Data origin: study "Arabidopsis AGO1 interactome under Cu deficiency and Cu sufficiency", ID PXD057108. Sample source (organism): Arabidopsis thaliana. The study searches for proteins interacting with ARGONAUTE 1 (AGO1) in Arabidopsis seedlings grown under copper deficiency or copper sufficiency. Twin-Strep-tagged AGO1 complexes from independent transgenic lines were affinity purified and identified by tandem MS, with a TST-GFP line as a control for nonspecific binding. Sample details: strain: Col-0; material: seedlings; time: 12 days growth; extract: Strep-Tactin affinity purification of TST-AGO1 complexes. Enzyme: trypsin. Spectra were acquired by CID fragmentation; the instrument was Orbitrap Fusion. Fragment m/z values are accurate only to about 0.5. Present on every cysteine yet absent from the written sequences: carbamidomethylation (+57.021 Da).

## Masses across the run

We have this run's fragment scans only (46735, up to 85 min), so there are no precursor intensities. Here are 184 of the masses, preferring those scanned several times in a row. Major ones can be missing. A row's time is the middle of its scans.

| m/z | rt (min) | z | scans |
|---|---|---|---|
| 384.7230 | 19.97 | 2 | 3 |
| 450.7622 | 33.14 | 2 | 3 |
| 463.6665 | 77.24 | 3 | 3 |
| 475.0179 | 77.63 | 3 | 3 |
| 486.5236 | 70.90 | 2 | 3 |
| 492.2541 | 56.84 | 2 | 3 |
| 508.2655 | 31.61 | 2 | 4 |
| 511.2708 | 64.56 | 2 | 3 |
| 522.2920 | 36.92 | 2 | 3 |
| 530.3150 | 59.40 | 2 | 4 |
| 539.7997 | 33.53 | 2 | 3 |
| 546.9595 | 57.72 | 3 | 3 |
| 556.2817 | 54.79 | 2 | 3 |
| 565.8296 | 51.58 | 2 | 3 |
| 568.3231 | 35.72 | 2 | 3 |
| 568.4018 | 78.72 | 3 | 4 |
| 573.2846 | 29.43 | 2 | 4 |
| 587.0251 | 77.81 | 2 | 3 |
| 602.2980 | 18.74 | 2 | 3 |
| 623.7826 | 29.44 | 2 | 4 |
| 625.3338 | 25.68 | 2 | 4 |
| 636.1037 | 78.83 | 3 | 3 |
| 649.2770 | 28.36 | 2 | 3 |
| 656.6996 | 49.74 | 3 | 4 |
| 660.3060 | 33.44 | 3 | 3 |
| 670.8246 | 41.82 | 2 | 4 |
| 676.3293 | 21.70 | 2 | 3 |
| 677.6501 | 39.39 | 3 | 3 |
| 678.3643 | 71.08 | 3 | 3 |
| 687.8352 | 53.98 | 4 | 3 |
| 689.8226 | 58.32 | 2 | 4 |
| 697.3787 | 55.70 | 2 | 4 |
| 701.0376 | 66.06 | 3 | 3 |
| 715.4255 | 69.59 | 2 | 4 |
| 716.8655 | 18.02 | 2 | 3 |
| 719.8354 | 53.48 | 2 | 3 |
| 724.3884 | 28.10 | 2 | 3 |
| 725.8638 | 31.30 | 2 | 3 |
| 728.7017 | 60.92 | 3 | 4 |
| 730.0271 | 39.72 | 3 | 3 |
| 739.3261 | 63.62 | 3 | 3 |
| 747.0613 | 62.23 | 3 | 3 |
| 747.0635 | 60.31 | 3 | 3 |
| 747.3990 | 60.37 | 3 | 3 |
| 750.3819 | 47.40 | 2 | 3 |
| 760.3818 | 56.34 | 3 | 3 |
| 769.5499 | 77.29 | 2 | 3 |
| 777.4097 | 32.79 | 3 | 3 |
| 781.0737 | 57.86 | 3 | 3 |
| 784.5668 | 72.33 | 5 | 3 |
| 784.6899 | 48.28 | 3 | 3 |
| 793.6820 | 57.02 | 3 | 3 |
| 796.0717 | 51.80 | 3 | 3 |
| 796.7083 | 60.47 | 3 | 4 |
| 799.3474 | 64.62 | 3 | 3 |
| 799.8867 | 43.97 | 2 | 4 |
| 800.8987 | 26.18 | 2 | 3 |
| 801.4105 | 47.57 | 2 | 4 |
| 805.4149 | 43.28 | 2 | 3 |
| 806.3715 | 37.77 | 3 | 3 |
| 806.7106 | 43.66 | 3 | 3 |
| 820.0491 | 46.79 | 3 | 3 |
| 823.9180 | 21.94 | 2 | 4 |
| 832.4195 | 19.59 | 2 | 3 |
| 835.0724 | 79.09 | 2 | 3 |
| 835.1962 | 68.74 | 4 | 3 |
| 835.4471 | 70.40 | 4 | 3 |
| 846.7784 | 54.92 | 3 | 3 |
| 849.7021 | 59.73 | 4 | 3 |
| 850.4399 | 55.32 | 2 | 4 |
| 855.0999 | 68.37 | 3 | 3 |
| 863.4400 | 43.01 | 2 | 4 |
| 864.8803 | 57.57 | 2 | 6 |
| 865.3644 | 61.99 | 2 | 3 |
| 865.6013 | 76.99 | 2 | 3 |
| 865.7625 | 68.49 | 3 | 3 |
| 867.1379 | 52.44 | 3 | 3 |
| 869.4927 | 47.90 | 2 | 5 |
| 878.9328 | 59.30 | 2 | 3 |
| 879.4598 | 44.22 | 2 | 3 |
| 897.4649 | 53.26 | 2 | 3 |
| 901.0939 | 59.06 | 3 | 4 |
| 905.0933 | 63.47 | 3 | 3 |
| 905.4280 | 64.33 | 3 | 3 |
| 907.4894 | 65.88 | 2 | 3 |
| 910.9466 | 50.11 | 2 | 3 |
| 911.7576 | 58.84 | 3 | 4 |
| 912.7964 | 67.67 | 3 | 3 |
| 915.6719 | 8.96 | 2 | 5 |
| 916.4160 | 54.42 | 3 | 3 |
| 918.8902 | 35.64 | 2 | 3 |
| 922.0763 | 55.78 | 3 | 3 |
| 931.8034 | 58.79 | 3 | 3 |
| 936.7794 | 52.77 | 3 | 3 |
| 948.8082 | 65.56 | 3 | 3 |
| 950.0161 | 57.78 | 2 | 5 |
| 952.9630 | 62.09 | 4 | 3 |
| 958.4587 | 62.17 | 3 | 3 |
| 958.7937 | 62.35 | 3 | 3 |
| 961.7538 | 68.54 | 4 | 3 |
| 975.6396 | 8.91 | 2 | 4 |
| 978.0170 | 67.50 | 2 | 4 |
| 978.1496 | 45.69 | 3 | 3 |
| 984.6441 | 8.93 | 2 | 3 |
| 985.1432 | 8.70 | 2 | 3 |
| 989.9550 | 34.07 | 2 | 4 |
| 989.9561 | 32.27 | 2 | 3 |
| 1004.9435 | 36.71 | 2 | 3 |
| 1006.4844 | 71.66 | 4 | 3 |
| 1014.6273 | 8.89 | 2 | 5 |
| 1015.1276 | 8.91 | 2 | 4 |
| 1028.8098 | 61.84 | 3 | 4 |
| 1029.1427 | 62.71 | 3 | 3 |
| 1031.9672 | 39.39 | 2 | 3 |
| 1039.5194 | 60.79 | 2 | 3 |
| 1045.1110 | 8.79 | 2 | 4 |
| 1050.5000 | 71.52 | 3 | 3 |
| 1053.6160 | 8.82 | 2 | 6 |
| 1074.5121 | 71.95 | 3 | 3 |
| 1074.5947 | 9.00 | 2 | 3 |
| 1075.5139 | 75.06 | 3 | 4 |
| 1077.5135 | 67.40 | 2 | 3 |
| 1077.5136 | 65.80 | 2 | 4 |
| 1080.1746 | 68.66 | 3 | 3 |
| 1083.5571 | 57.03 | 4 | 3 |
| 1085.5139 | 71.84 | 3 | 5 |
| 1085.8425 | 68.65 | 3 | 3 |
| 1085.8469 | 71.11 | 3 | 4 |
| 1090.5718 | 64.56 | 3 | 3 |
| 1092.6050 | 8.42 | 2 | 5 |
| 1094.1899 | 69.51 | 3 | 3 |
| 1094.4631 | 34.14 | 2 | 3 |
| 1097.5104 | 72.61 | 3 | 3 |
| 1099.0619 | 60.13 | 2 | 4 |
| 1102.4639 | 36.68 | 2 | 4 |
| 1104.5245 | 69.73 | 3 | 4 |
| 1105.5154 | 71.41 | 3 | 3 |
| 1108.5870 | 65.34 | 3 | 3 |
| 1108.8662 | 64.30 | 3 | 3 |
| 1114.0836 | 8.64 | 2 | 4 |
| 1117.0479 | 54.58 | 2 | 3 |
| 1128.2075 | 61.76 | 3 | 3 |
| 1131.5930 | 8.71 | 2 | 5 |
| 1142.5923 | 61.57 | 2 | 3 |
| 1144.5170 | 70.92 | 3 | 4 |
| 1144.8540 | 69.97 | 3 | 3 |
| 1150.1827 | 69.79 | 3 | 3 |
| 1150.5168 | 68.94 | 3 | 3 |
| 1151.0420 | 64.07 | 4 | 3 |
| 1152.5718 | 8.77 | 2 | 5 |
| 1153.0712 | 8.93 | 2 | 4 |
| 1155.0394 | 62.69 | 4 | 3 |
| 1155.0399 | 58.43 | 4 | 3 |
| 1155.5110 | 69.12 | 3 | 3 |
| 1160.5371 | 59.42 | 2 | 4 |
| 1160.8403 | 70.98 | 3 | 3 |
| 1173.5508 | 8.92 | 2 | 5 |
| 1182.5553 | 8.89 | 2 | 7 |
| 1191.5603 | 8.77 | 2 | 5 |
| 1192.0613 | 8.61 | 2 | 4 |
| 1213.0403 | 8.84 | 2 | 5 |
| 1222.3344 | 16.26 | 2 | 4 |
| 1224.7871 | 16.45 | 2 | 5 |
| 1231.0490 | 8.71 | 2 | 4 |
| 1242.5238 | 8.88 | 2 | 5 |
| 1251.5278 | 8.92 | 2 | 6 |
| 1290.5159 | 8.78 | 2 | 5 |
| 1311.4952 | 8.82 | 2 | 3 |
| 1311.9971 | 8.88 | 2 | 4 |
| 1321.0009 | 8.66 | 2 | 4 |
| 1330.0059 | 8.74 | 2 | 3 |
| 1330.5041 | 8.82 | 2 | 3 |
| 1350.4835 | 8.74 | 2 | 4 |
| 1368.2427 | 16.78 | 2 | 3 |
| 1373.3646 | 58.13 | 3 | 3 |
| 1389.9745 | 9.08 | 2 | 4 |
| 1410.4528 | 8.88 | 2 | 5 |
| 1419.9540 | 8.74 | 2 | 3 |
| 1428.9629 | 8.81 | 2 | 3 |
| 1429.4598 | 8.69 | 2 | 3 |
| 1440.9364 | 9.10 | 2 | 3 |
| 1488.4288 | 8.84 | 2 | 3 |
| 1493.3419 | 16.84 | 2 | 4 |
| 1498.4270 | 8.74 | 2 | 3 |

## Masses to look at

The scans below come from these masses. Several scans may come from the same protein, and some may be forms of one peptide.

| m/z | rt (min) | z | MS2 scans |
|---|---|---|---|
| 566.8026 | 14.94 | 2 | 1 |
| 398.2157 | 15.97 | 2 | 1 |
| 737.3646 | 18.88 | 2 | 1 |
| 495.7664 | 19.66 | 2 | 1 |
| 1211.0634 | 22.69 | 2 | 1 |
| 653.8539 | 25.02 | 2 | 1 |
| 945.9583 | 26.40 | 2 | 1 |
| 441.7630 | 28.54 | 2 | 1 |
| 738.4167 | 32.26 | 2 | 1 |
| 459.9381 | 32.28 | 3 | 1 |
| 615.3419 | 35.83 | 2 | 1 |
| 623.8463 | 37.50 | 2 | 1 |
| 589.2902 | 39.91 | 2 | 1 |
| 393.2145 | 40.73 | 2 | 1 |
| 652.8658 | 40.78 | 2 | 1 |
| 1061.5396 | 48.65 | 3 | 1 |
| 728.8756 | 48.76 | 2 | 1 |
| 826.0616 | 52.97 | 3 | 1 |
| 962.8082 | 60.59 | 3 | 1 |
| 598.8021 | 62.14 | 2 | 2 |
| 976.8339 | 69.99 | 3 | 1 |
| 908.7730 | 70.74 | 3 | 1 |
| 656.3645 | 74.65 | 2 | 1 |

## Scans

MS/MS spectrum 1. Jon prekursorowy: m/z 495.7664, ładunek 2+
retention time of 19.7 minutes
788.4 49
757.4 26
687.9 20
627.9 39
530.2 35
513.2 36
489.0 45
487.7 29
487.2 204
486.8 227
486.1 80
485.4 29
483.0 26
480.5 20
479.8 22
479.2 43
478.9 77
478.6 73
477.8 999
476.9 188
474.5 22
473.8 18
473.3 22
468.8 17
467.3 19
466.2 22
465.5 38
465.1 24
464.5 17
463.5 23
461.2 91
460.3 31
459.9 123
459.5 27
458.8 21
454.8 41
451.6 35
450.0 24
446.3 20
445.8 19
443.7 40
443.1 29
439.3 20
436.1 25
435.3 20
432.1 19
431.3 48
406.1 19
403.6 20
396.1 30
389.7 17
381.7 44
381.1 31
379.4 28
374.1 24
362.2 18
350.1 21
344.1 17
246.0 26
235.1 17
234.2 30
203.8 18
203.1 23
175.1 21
Interpreted peaks: prec-H2O(2+) 486.8, y_4 461.2, y_7 788.4, b_4 431.3, b_5-NH3 513.2, b_5 530.2, y_2 234.2, b_7 757.4, b_2 203.1, a_2 175.1, y_3 362.2
Proposed sequence: TTNNVVQSK
Conf.: 0.98
Protein: Dilute domain-containing protein (C24_LOCUS10573, A0A5S9X6U6)

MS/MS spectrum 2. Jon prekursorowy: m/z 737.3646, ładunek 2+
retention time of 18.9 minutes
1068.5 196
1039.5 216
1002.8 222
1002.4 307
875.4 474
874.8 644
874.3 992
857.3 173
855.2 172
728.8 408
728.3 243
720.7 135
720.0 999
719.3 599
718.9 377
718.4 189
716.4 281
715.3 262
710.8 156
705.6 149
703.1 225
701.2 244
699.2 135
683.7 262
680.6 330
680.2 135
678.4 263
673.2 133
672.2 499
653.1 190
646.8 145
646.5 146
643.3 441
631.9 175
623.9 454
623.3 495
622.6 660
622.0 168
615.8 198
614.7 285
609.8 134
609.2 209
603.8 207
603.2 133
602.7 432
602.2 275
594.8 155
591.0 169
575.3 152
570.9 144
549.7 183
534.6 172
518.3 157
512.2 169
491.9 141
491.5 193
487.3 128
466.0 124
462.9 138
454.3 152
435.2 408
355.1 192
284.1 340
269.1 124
Interpreted peaks: y_9 874.3, y_13(2+) 643.3, y_5 435.2, y_10 1002.4, y_7 678.4, prec-H2O(2+) 728.3, b_10 1039.5, b_7-NH3 680.2
Proposed sequence: TSGPEKPVNESGSGK
Conf.: 0.85
Other candidates: anything else (prob. 0.15)
Protein: 26S proteasome non-ATPase regulatory subunit 1 homolog A (RPN2A, O48844)

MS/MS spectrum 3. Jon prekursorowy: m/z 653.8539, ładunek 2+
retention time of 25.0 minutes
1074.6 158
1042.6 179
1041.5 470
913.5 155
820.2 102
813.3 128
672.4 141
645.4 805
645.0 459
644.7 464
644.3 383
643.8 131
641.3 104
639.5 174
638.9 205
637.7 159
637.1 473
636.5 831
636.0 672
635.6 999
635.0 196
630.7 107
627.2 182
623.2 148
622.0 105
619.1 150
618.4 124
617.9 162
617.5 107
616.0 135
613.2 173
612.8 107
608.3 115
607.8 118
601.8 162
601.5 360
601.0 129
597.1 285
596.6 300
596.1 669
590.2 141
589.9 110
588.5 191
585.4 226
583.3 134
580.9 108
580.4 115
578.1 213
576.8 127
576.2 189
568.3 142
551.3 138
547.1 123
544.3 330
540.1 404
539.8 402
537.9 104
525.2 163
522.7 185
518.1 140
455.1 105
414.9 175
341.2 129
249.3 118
Interpreted peaks: y_8 1041.5, prec-H2O(2+) 644.7, y_4 544.3, y_9(2+) 585.4, y_8 13C 1042.6, y_7 913.5, y_5 672.4, b_5-NH3 618.4
Proposed sequence: HQQQLQQQLR
Conf.: 0.99
Protein: Transcription initiation factor TFIID subunit (At5g65540, Q8GXR1)

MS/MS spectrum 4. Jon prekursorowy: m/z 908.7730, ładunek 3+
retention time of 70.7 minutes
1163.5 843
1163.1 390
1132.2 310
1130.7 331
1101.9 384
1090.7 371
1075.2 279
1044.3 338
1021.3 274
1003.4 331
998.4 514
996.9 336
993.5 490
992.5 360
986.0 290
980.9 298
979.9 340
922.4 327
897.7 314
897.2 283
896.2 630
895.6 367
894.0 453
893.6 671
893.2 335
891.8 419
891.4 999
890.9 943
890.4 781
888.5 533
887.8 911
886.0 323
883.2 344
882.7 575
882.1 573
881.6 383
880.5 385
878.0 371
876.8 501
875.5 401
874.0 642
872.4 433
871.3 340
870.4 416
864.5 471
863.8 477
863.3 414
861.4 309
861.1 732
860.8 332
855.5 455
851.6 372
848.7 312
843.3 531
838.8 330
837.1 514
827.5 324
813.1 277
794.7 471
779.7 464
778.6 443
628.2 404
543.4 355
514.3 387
Interpreted peaks: y_7 888.5, y_5 628.2, b_22(2+) 1163.1, y_4 514.3, b_19(2+) 992.5, y_8 1003.4, b_8 or b_17(2+) 861.4
Proposed sequence: EIGSDVFIGANAFNTNADFINNPQR
Conf.: 0.60
Other candidates: anything else (prob. 0.40)
Protein: GDSL esterase/lipase At4g28780 (At4g28780, Q9SVU5), if the peptide is right

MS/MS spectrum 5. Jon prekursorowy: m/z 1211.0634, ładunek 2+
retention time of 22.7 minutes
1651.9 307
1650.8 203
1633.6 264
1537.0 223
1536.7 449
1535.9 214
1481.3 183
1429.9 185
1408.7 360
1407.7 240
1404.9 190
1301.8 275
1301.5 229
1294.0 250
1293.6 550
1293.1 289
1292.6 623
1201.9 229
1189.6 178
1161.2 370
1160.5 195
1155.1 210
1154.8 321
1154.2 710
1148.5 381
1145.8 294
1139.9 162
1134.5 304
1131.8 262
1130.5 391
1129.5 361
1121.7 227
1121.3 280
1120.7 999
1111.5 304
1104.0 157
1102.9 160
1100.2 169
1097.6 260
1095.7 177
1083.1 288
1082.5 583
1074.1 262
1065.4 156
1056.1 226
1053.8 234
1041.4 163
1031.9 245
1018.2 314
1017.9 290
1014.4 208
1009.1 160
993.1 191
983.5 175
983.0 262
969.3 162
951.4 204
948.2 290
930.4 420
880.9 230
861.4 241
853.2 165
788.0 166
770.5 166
Interpreted peaks: y_11 1120.7, y_13 1292.6, y_21(2+) 1082.5, b_11 1129.5, y_20(2+) 1018.2, b_11-H2O 1111.5, b_13 1301.8, y_8 861.4, y_14 1407.7, y_15 1535.9, b_10 1014.4, y_16 1650.8
Proposed sequence: AADEAGQKDKDGDTASASQETVAR
Conf.: 0.90
Protein: 26S proteasome non-ATPase regulatory subunit 4 homolog (RPN10, P55034)

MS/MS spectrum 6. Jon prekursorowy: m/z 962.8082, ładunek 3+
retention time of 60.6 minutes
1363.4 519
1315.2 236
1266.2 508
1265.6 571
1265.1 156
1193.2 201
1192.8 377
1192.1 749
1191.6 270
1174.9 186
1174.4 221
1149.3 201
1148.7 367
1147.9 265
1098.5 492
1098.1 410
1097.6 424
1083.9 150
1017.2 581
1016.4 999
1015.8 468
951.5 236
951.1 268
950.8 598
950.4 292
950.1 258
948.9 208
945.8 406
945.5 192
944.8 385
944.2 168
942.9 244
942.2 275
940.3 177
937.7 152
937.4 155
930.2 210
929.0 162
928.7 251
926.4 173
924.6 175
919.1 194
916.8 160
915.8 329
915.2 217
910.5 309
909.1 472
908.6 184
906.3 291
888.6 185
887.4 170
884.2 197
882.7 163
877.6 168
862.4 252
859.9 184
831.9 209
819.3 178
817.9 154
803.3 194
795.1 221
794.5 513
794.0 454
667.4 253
Interpreted peaks: y_18(2+) 1016.4, y_22(2+) 1265.6, y_14(2+) 794.0, y_19(2+) 1097.6, b_8 942.2, y_21(2+) 1191.6, y_7-H2O 862.4, y_16(2+) 915.2
Proposed sequence: EQVFSTYSDNQPGVLIQVYEGERAR isolated at M+1
Conf.: 0.40
Other candidates: EQVFSTYSDNQ[Deamidated]PGVLIQVYEGERAR (prob. 0.20); EQVFSTYSDN[Deamidated]QPGVLIQVYEGERAR (prob. 0.20); EQVFSTYSDNQPGVLIQ[Deamidated]VYEGERAR (prob. 0.05); anything else (prob. 0.15)
Protein: Heat shock 70 kDa protein 1 (HSP70-1, P22953) (or a close relative)

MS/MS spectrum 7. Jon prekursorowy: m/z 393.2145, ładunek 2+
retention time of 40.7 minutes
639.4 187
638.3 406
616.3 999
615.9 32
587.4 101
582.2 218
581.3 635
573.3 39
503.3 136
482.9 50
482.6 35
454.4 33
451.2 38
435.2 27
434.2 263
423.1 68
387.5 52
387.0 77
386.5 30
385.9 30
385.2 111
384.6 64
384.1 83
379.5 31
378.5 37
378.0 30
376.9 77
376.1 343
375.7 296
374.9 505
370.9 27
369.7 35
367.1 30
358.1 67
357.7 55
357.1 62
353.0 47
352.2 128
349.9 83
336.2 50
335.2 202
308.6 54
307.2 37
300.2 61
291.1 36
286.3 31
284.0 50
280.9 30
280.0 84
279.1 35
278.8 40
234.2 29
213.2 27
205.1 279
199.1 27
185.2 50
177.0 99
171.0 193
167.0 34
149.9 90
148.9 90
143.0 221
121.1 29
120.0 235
Interpreted peaks: y_5 581.3, y_6 638.3, b_2 205.1, y_4 434.2, y_5 13C 582.2, y_3 335.2, b_3 352.2, a_2 177.0, prec-H2O(2+) 384.1, b_4 451.2, y_2 234.2, y_4 13C 435.2
Proposed sequence: FGFVTSK
Conf.: 0.99
Protein: GDSL esterase/lipase At4g28780 (At4g28780, Q9SVU5) (or a close relative)

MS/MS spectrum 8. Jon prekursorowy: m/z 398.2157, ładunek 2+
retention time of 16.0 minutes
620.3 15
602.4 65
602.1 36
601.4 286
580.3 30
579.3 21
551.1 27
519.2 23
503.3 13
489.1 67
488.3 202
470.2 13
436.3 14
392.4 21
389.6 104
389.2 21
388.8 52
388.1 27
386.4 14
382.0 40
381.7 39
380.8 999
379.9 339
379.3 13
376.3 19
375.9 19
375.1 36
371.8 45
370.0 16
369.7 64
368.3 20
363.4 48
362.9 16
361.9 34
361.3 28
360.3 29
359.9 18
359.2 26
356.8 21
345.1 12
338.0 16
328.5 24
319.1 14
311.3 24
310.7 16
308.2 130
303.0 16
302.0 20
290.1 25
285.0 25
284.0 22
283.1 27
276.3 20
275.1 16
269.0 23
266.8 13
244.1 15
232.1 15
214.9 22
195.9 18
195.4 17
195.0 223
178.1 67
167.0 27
Interpreted peaks: y_5 601.4, b_2 195.0, y_4 488.3, b_3 308.2, y_4 13C 489.1, y_3 360.3, a_2 167.0, b_3-H2O 290.1
Proposed sequence: GHLQQGR
Conf.: 0.99
Protein: 26S proteasome non-ATPase regulatory subunit 1 homolog A (RPN2A, O48844) (or a close relative)

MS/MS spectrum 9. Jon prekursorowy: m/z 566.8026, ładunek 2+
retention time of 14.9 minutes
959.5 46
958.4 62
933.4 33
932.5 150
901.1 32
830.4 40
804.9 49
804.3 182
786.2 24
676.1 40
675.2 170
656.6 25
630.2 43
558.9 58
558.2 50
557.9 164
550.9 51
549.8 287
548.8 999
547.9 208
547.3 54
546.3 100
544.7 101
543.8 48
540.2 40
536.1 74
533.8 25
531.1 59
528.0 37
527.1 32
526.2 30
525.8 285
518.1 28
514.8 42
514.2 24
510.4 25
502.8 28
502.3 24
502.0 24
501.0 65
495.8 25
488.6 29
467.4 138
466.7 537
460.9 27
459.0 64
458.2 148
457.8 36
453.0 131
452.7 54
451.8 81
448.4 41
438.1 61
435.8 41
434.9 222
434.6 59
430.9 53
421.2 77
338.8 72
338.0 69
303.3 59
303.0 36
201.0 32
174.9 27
Interpreted peaks: y_7(2+) 466.7, y_6 804.3, y_5 675.2, prec-H2O(2+) 557.9, y_7 932.5, b_4 458.2, y_4 546.3, b_8 958.4, y_2 303.3, b_8 13C 959.5, y_5 13C 676.1, b_7 830.4, y_7 13C 933.4, b_2 201.0, y_1 174.9, y_6-H2O 786.2
Proposed sequence: TVKEENEKR
Conf.: 0.99
Protein: Peroxisomal and mitochondrial division factor 2 (PMD2, Q9SHJ6)

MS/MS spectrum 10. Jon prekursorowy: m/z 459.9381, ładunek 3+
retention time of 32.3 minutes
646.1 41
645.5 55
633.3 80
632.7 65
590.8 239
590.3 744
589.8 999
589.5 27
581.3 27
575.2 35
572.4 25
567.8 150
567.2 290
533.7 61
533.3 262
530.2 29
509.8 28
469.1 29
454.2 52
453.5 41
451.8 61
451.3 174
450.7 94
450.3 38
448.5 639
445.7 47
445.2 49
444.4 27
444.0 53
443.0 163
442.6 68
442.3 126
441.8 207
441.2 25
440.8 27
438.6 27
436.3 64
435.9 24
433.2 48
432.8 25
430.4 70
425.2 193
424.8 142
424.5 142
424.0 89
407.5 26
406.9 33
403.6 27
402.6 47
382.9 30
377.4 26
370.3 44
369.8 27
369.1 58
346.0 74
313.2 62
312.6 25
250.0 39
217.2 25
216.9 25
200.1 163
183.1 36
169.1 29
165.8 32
Interpreted peaks: y_10(2+) 589.8, b_10(2+) 567.2, y_9(2+) 533.3, b_8-H2O(2+) 425.2, b_2 200.1, b_4 441.2
Proposed sequence: AQLQLAEIKHAR
Conf.: 0.99
Protein: Chlorophyll a-b binding protein CP29.2, chloroplastic (LHCB4.2, Q9XF88) (or a close relative)

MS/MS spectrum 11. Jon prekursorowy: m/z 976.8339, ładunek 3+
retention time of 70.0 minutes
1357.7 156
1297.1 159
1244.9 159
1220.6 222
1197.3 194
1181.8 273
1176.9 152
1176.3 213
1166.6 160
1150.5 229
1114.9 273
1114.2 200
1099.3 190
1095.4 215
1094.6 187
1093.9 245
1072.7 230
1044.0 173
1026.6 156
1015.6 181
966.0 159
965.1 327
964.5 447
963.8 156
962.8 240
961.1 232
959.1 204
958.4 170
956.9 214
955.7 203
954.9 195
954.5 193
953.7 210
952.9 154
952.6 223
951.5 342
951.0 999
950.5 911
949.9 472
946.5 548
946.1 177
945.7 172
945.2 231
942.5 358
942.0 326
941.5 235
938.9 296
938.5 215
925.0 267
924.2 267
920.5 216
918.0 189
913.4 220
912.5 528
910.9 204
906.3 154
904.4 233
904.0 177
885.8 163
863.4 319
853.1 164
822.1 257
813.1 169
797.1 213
Interpreted peaks: b_17(2+) 863.4, y_21(2+) 1093.9, y_22(2+) 1150.5, b_18(2+) 920.5, b_11-H2O 1094.6
Proposed sequence: SIIQSVNANQGGELEAIDGM[Oxidation]SPLDVVVR isolated at M+1
Conf.: 0.25
Other candidates: anything else (prob. 0.75)
Protein: Nuclear pore complex protein NUP62 (NUP62, Q8L7F7), if the peptide is right

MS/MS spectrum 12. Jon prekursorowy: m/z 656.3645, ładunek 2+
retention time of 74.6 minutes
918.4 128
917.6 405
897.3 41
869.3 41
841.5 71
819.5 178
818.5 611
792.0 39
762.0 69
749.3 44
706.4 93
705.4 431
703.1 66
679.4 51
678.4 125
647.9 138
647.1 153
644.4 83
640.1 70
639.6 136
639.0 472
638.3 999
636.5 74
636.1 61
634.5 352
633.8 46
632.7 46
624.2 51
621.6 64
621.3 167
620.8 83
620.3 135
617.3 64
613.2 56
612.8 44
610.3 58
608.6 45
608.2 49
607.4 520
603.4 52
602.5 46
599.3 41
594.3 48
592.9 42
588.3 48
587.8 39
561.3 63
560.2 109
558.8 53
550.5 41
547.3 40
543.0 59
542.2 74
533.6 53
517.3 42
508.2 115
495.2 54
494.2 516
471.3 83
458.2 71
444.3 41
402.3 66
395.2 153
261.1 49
Interpreted peaks: b_7 818.5, y_6 607.4, y_5 494.2, b_6 705.4, b_8 917.6, b_5 634.5, b_7 13C 819.5, y_4 395.2, b_8 13C 918.4, y_7 678.4, b_6 13C 706.4, b_4 471.3, y_8 841.5, y_5 13C 495.2, y_7 13C 679.4
Proposed sequence: LFPLYAIVSSTT
Conf.: 0.99
Protein: Cytochrome P450 71A22 (CYP71A22, Q9STL1)

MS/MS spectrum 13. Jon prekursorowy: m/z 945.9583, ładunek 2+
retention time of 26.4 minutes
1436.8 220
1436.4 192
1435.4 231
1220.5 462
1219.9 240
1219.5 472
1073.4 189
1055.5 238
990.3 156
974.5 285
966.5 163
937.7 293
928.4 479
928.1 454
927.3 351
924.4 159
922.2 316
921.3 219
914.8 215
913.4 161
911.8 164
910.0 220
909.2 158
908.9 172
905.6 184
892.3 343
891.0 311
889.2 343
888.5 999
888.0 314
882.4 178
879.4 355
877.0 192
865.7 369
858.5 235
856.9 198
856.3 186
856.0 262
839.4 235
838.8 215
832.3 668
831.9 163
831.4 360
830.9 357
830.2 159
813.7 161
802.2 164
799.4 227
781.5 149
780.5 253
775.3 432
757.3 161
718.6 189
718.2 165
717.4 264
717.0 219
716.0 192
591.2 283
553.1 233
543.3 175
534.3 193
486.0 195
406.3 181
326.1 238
Interpreted peaks: y_12 1219.5, y_15(2+) or y_8-NH3 775.3, y_9 879.4, y_7-H2O 717.4, b_3-NH3 326.1, y_14 1435.4, y_16(2+) 838.8, y_5 534.3, y_14 13C 1436.4, b_5 543.3
Proposed sequence: ITQISEPNESGNSDSGKK
Conf.: 0.90
Protein: Dilute domain-containing protein (C24_LOCUS10573, A0A5S9X6U6)

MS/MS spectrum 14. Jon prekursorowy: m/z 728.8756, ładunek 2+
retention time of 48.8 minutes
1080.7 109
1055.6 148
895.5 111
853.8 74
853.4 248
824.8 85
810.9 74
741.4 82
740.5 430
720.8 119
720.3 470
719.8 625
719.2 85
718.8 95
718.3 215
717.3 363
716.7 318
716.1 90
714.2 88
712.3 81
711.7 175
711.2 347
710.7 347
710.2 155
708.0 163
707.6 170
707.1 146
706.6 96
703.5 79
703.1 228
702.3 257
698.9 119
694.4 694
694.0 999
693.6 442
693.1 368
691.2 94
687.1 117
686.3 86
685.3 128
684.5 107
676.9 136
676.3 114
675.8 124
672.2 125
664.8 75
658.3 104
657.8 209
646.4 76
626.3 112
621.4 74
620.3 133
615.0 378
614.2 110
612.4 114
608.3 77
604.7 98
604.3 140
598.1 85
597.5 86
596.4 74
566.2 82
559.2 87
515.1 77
Interpreted peaks: prec-H2O(2+) 719.8, b_10 1055.6, y_10(2+) 515.1, y_6 596.4
Proposed sequence: TDLVGEFVGHTGPK
Conf.: 0.50
Other candidates: anything else (prob. 0.50)
Protein: AAA-type ATPase family protein / ankyrin repeat family protein (At3g24530, Q9C5C7), if the peptide is right

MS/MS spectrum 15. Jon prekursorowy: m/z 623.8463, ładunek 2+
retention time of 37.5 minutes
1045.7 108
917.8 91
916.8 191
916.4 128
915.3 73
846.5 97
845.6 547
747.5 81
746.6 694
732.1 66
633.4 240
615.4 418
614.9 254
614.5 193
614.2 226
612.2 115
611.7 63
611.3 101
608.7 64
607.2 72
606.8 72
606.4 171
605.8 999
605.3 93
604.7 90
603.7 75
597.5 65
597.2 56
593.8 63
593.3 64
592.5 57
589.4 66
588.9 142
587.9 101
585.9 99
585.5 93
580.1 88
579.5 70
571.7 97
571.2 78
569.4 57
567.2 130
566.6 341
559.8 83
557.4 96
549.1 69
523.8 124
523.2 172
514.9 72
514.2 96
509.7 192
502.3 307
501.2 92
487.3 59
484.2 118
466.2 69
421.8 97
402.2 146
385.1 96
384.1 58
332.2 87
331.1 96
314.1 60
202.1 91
Interpreted peaks: y_7 746.6, y_8 845.6, y_5 502.3, prec-H2O(2+) 614.9, y_6 633.4, b_6 614.2, y_9 916.8, b_4 402.2, b_5-NH3 484.2, y_10 1045.7, y_8 13C 846.5, b_3 331.1, b_4-NH3 385.1, b_5 501.2, b_2 202.1, y_9 13C 917.8, y_7 13C 747.5, b_9 915.3, b_3-NH3 314.1, b_4-H2O 384.1
Proposed sequence: SNEAVLMGIGKK
Conf.: 0.99
Protein: Eukaryotic translation initiation factor isoform 4E (EIF(ISO)4E, O04663)

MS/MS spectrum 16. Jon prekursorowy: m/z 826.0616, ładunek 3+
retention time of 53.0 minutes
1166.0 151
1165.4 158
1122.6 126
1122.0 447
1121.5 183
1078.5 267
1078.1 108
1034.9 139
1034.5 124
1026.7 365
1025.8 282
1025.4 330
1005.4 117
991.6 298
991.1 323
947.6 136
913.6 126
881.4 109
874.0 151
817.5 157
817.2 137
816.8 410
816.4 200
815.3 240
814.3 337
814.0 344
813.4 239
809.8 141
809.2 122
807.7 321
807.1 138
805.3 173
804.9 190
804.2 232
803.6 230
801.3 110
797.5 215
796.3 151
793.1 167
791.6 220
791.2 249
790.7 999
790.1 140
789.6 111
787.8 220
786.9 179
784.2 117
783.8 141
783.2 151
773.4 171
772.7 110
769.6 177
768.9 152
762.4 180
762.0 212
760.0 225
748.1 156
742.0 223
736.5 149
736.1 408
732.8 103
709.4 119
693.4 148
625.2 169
Interpreted peaks: y_21(2+) 1122.0, b_16(2+) or y_15(2+) 816.8, y_18(2+) 991.1, y_14(2+) 760.0, y_16(2+) 874.0, y_17(2+) 947.6, y_19(2+) 1034.5, y_13(2+) 709.4, y_20(2+) 1078.1
Proposed sequence: FSSSSSFDLTNGGSEETPFPVKR
Conf.: 0.90
Protein: Eukaryotic translation initiation factor isoform 4G-2 (EIF(ISO)4G2, O82233)

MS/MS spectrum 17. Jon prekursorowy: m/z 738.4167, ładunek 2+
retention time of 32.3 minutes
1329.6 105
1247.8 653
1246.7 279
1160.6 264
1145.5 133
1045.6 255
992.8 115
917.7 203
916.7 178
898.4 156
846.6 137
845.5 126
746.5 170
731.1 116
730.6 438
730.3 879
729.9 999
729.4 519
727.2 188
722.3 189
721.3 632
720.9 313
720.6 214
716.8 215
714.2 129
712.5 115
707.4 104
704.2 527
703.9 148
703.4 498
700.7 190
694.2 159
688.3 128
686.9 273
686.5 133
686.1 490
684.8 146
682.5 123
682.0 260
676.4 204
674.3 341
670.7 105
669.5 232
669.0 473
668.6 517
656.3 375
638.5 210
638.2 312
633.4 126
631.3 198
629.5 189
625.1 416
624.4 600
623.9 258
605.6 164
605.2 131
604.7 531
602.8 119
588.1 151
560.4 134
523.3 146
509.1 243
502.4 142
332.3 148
Relative to scan 15, this peptide measures about 229.14 Da heavier. Shared peaks include scan 15's y_5, y_6, y_7, y_8, y_9 and y_10. Moved by the same mass: scan 15's b_3 to 560.4 (b_5 here), b_4 to 631.3 (b_6 here), b_5 to 730.3 (b_7 here).
Interpreted peaks: b_7 730.3, prec-H2O(2+) 729.4, y_12 1246.7, y_12(2+) 623.9, y_10 1045.6, b_6 631.3, y_9 916.7, y_7 746.5, y_3 332.3, y_10(2+) 523.3, y_5 502.4, b_5 560.4, y_6 633.4, y_8 845.5, b_7-H2O 712.5, b_13 1329.6
Proposed sequence: TKSNEAVLMGIGKK
Conf.: 0.99
Protein: Eukaryotic translation initiation factor isoform 4E (EIF(ISO)4E, O04663)

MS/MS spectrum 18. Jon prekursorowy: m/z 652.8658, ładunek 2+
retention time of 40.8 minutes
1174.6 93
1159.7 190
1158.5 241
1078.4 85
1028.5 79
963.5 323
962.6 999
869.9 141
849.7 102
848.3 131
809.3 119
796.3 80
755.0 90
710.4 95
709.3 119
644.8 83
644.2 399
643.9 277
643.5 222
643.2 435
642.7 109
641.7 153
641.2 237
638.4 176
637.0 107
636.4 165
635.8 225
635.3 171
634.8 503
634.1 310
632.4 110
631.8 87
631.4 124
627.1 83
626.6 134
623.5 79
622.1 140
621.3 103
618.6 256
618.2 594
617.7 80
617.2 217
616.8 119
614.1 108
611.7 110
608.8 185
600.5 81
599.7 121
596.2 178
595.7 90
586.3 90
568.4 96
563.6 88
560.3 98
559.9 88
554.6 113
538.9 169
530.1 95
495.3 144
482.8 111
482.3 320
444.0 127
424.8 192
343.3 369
Interpreted peaks: b_8 962.6, y_3 343.3, y_8 963.5, y_8(2+) 482.3, prec-H2O(2+) 643.9, b_10 1158.5, y_7(2+) 424.8, b_10 13C 1159.7, y_7 848.3, y_10-NH3 1174.6, y_9 1078.4
Proposed sequence: LLDDSRYVPVK
Conf.: 0.99
Protein: 26S proteasome non-ATPase regulatory subunit 1 homolog A (RPN2A, O48844)

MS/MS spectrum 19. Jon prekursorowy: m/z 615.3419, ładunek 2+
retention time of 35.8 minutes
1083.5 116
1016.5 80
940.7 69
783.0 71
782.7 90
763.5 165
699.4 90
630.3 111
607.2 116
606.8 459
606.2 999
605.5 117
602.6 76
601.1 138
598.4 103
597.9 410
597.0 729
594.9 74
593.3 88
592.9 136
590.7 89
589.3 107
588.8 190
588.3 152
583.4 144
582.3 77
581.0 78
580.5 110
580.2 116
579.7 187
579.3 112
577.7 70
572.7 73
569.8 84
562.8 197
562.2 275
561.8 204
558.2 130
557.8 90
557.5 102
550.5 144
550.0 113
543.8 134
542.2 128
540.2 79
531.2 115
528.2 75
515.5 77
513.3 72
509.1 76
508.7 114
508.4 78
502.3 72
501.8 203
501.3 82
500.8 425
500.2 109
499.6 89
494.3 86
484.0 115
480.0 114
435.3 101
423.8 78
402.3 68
Interpreted peaks: prec-H2O(2+) 606.2, b_10 1083.5, y_5 531.2, y_6 630.3, b_6 699.4, y_9(2+) 508.4, b_5-H2O 582.3, y_5-H2O 513.3, y_4 402.3
Proposed sequence: [Acetyl]-TAEQKVELAAK
Conf.: 0.99
Protein: Nascent polypeptide-associated complex subunit alpha-like protein 3 (At5g13850, Q6ICZ8)

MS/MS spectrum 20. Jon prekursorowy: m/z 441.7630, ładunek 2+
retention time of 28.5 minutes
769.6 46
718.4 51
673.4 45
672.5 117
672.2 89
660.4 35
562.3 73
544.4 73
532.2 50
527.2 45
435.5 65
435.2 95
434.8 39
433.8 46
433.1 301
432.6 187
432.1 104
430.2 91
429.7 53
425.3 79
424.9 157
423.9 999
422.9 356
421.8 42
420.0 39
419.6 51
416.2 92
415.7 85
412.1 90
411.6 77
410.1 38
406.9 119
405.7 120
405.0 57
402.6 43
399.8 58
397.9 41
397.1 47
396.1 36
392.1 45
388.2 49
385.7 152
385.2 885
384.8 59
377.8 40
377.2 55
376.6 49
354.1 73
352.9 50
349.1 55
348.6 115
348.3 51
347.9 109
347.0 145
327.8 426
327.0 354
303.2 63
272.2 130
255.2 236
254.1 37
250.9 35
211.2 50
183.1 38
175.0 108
Interpreted peaks: y_6(2+) 385.2, prec-H2O(2+) 433.1, y_5 672.5, y_1 175.0, y_3 416.2, y_4 544.4, b_5-H2O 562.3, y_2 303.2, b_2 211.2, y_5 13C 673.4, y_4-NH3 527.2, a_2 183.1
Proposed sequence: LPQQIQR
Conf.: 0.98
Protein: Transcription initiation factor TFIID subunit (At5g65540, Q8GXR1)

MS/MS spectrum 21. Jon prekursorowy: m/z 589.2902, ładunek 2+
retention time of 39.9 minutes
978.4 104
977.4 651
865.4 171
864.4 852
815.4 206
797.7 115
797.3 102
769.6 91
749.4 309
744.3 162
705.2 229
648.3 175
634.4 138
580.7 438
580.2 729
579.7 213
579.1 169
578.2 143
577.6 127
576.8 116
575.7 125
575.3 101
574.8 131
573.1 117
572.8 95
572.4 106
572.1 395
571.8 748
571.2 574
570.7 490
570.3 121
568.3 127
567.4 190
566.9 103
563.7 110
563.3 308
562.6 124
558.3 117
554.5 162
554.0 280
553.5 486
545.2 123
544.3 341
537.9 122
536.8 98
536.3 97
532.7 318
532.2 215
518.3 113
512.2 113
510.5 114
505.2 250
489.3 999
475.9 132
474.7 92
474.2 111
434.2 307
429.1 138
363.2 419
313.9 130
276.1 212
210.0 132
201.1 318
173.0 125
Interpreted peaks: y_9(2+) 489.3, y_8 864.4, prec-H2O(2+) 580.2, y_9 977.4, y_3 363.2, b_5 544.3, b_2 201.1, y_7 749.4, y_4 434.2, y_5 505.2, y_2 276.1, b_8 815.4, y_8 13C 865.4, b_7 744.3, b_4 429.1, y_6 634.4, b_5 13C 545.2, y_9 13C 978.4, b_8-H2O 797.3
Proposed sequence: SLLDDEAASTR
Conf.: 0.99
Protein: Nuclear pore complex protein NUP62 (NUP62, Q8L7F7)

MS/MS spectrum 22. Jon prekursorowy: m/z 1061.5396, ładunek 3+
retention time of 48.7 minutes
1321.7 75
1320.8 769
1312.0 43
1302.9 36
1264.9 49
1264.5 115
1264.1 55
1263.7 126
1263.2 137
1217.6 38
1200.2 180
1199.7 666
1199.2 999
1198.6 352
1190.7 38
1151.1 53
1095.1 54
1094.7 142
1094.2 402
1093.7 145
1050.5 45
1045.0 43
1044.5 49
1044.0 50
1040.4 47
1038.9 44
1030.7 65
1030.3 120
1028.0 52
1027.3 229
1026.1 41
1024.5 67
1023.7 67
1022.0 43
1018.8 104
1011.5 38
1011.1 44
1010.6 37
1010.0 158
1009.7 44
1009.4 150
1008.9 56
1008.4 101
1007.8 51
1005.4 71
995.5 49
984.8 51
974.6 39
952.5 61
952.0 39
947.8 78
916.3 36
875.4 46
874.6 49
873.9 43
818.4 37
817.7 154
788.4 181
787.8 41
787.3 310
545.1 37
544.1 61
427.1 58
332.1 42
Interpreted peaks: y_22(2+) 1198.6, b_7 787.3, y_14(2+) 817.7, y_18(2+) 1009.4, y_20(2+) 1093.7, y_23(2+) 1263.2, b_5 544.1, b_4-H2O 427.1, y_15(2+) 873.9
Proposed sequence: [Acetyl]-ATDDVNEPLPAAAELPATEAEKQPHKLER
Conf.: 0.90
Protein: Eukaryotic translation initiation factor isoform 4E (EIF(ISO)4E, O04663)

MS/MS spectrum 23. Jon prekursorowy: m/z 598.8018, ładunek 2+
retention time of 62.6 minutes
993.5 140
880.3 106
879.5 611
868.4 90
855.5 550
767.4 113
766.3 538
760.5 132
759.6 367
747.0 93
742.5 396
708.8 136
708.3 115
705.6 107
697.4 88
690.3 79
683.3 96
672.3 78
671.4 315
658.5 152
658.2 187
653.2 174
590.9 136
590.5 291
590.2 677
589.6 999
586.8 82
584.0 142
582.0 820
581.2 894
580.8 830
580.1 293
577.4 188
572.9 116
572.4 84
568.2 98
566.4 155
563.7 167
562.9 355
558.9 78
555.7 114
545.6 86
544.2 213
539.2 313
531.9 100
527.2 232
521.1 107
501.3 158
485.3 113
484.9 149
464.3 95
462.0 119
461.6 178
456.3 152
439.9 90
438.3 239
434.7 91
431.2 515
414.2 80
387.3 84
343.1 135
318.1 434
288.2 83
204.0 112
Interpreted peaks: prec-H2O(2+) 589.6, b_7 879.5, b_6 766.3, y_4 431.2, y_3 318.1, b_4 539.2, b_3 438.3, y_5 544.2, b_5 653.2, b_8 993.5, b_6 13C 767.4, y_2 204.0, b_4-H2O 521.1, b_7 13C 880.3, y_4-NH3 414.2
Proposed sequence: [Gln->pyro-Glu]-QYYTNLLNGK
Conf.: 0.99
Protein: Peroxidase 23 (PER23, O80912)

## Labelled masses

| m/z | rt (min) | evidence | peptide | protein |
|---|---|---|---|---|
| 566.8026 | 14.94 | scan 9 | TVKEENEKR | PMD2 |
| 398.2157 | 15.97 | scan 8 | GHLQQGR | RPN2A (or a close relative) |
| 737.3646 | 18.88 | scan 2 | TSGPEKPVNESGSGK | RPN2A |
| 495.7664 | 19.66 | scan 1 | TTNNVVQSK | Dilute domain-containing protein (A0A5S9X6U6) |
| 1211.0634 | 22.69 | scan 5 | AADEAGQKDKDGDTASASQETVAR | RPN10 |
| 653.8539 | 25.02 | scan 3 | HQQQLQQQLR | Transcription initiation factor TFIID subunit (Q8GXR1) |
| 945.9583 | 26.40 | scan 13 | ITQISEPNESGNSDSGKK | Dilute domain-containing protein (A0A5S9X6U6) |
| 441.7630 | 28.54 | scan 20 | LPQQIQR | Transcription initiation factor TFIID subunit (Q8GXR1) |
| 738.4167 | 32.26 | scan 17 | TKSNEAVLMGIGKK | EIF(ISO)4E |
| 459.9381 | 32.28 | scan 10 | AQLQLAEIKHAR | LHCB4.2 (or a close relative) |
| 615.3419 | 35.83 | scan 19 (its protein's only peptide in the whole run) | [Acetyl]-TAEQKVELAAK | At5g13850 (rests on one peptide) |
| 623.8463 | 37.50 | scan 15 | SNEAVLMGIGKK | EIF(ISO)4E |
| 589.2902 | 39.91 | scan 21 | SLLDDEAASTR | NUP62 |
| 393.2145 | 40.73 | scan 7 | FGFVTSK | At4g28780 (or a close relative) |
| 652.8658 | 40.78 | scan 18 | LLDDSRYVPVK | RPN2A |
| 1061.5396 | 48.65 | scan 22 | [Acetyl]-ATDDVNEPLPAAAELPATEAEKQPHKLER | EIF(ISO)4E |
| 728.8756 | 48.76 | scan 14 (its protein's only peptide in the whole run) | TDLVGEFVGHTGPK (only a guess) | AAA-type ATPase family protein / ankyrin repeat family protein (Q9C5C7), if the peptide is right (rests on one peptide) |
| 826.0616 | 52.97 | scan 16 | FSSSSSFDLTNGGSEETPFPVKR | EIF(ISO)4G2 |
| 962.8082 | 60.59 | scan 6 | EQVFSTYSDNQPGVLIQVYEGERAR isolated at M+1 (modification uncertain) | HSP70-1 (or a close relative) |
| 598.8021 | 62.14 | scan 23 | [Gln->pyro-Glu]-QYYTNLLNGK | PER23 |
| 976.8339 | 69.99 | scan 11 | SIIQSVNANQGGELEAIDGM[Oxidation]SPLDVVVR isolated at M+1 (only a guess) | NUP62, if the peptide is right |
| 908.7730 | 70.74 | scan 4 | EIGSDVFIGANAFNTNADFINNPQR (uncertain) | At4g28780, if the peptide is right |
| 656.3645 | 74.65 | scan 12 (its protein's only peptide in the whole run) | LFPLYAIVSSTT | CYP71A22 (rests on one peptide) |

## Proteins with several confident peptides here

- Scans 1 and 13: 2 peptides of Dilute domain-containing protein (C24_LOCUS10573, A0A5S9X6U6). These scans cover residues 6-14 and 287-304 of its 670 residues.
- Scans 2, 8 and 18: 3 peptides of 26S proteasome non-ATPase regulatory subunit 1 homolog A (RPN2A, O48844). These scans cover residues 423-429, 866-880 and 930-940 of its 1004 residues. 1 of the peptides could also come from a close relative.
- Scans 3 and 20: 2 peptides of Transcription initiation factor TFIID subunit (At5g65540, Q8GXR1). These scans cover residues 448-454 and 523-532 of its 605 residues.
- Scans 15, 17 and 22: 3 peptides of Eukaryotic translation initiation factor isoform 4E (EIF(ISO)4E, O04663). These scans cover residues 2-30 and 159-172 of its 198 residues.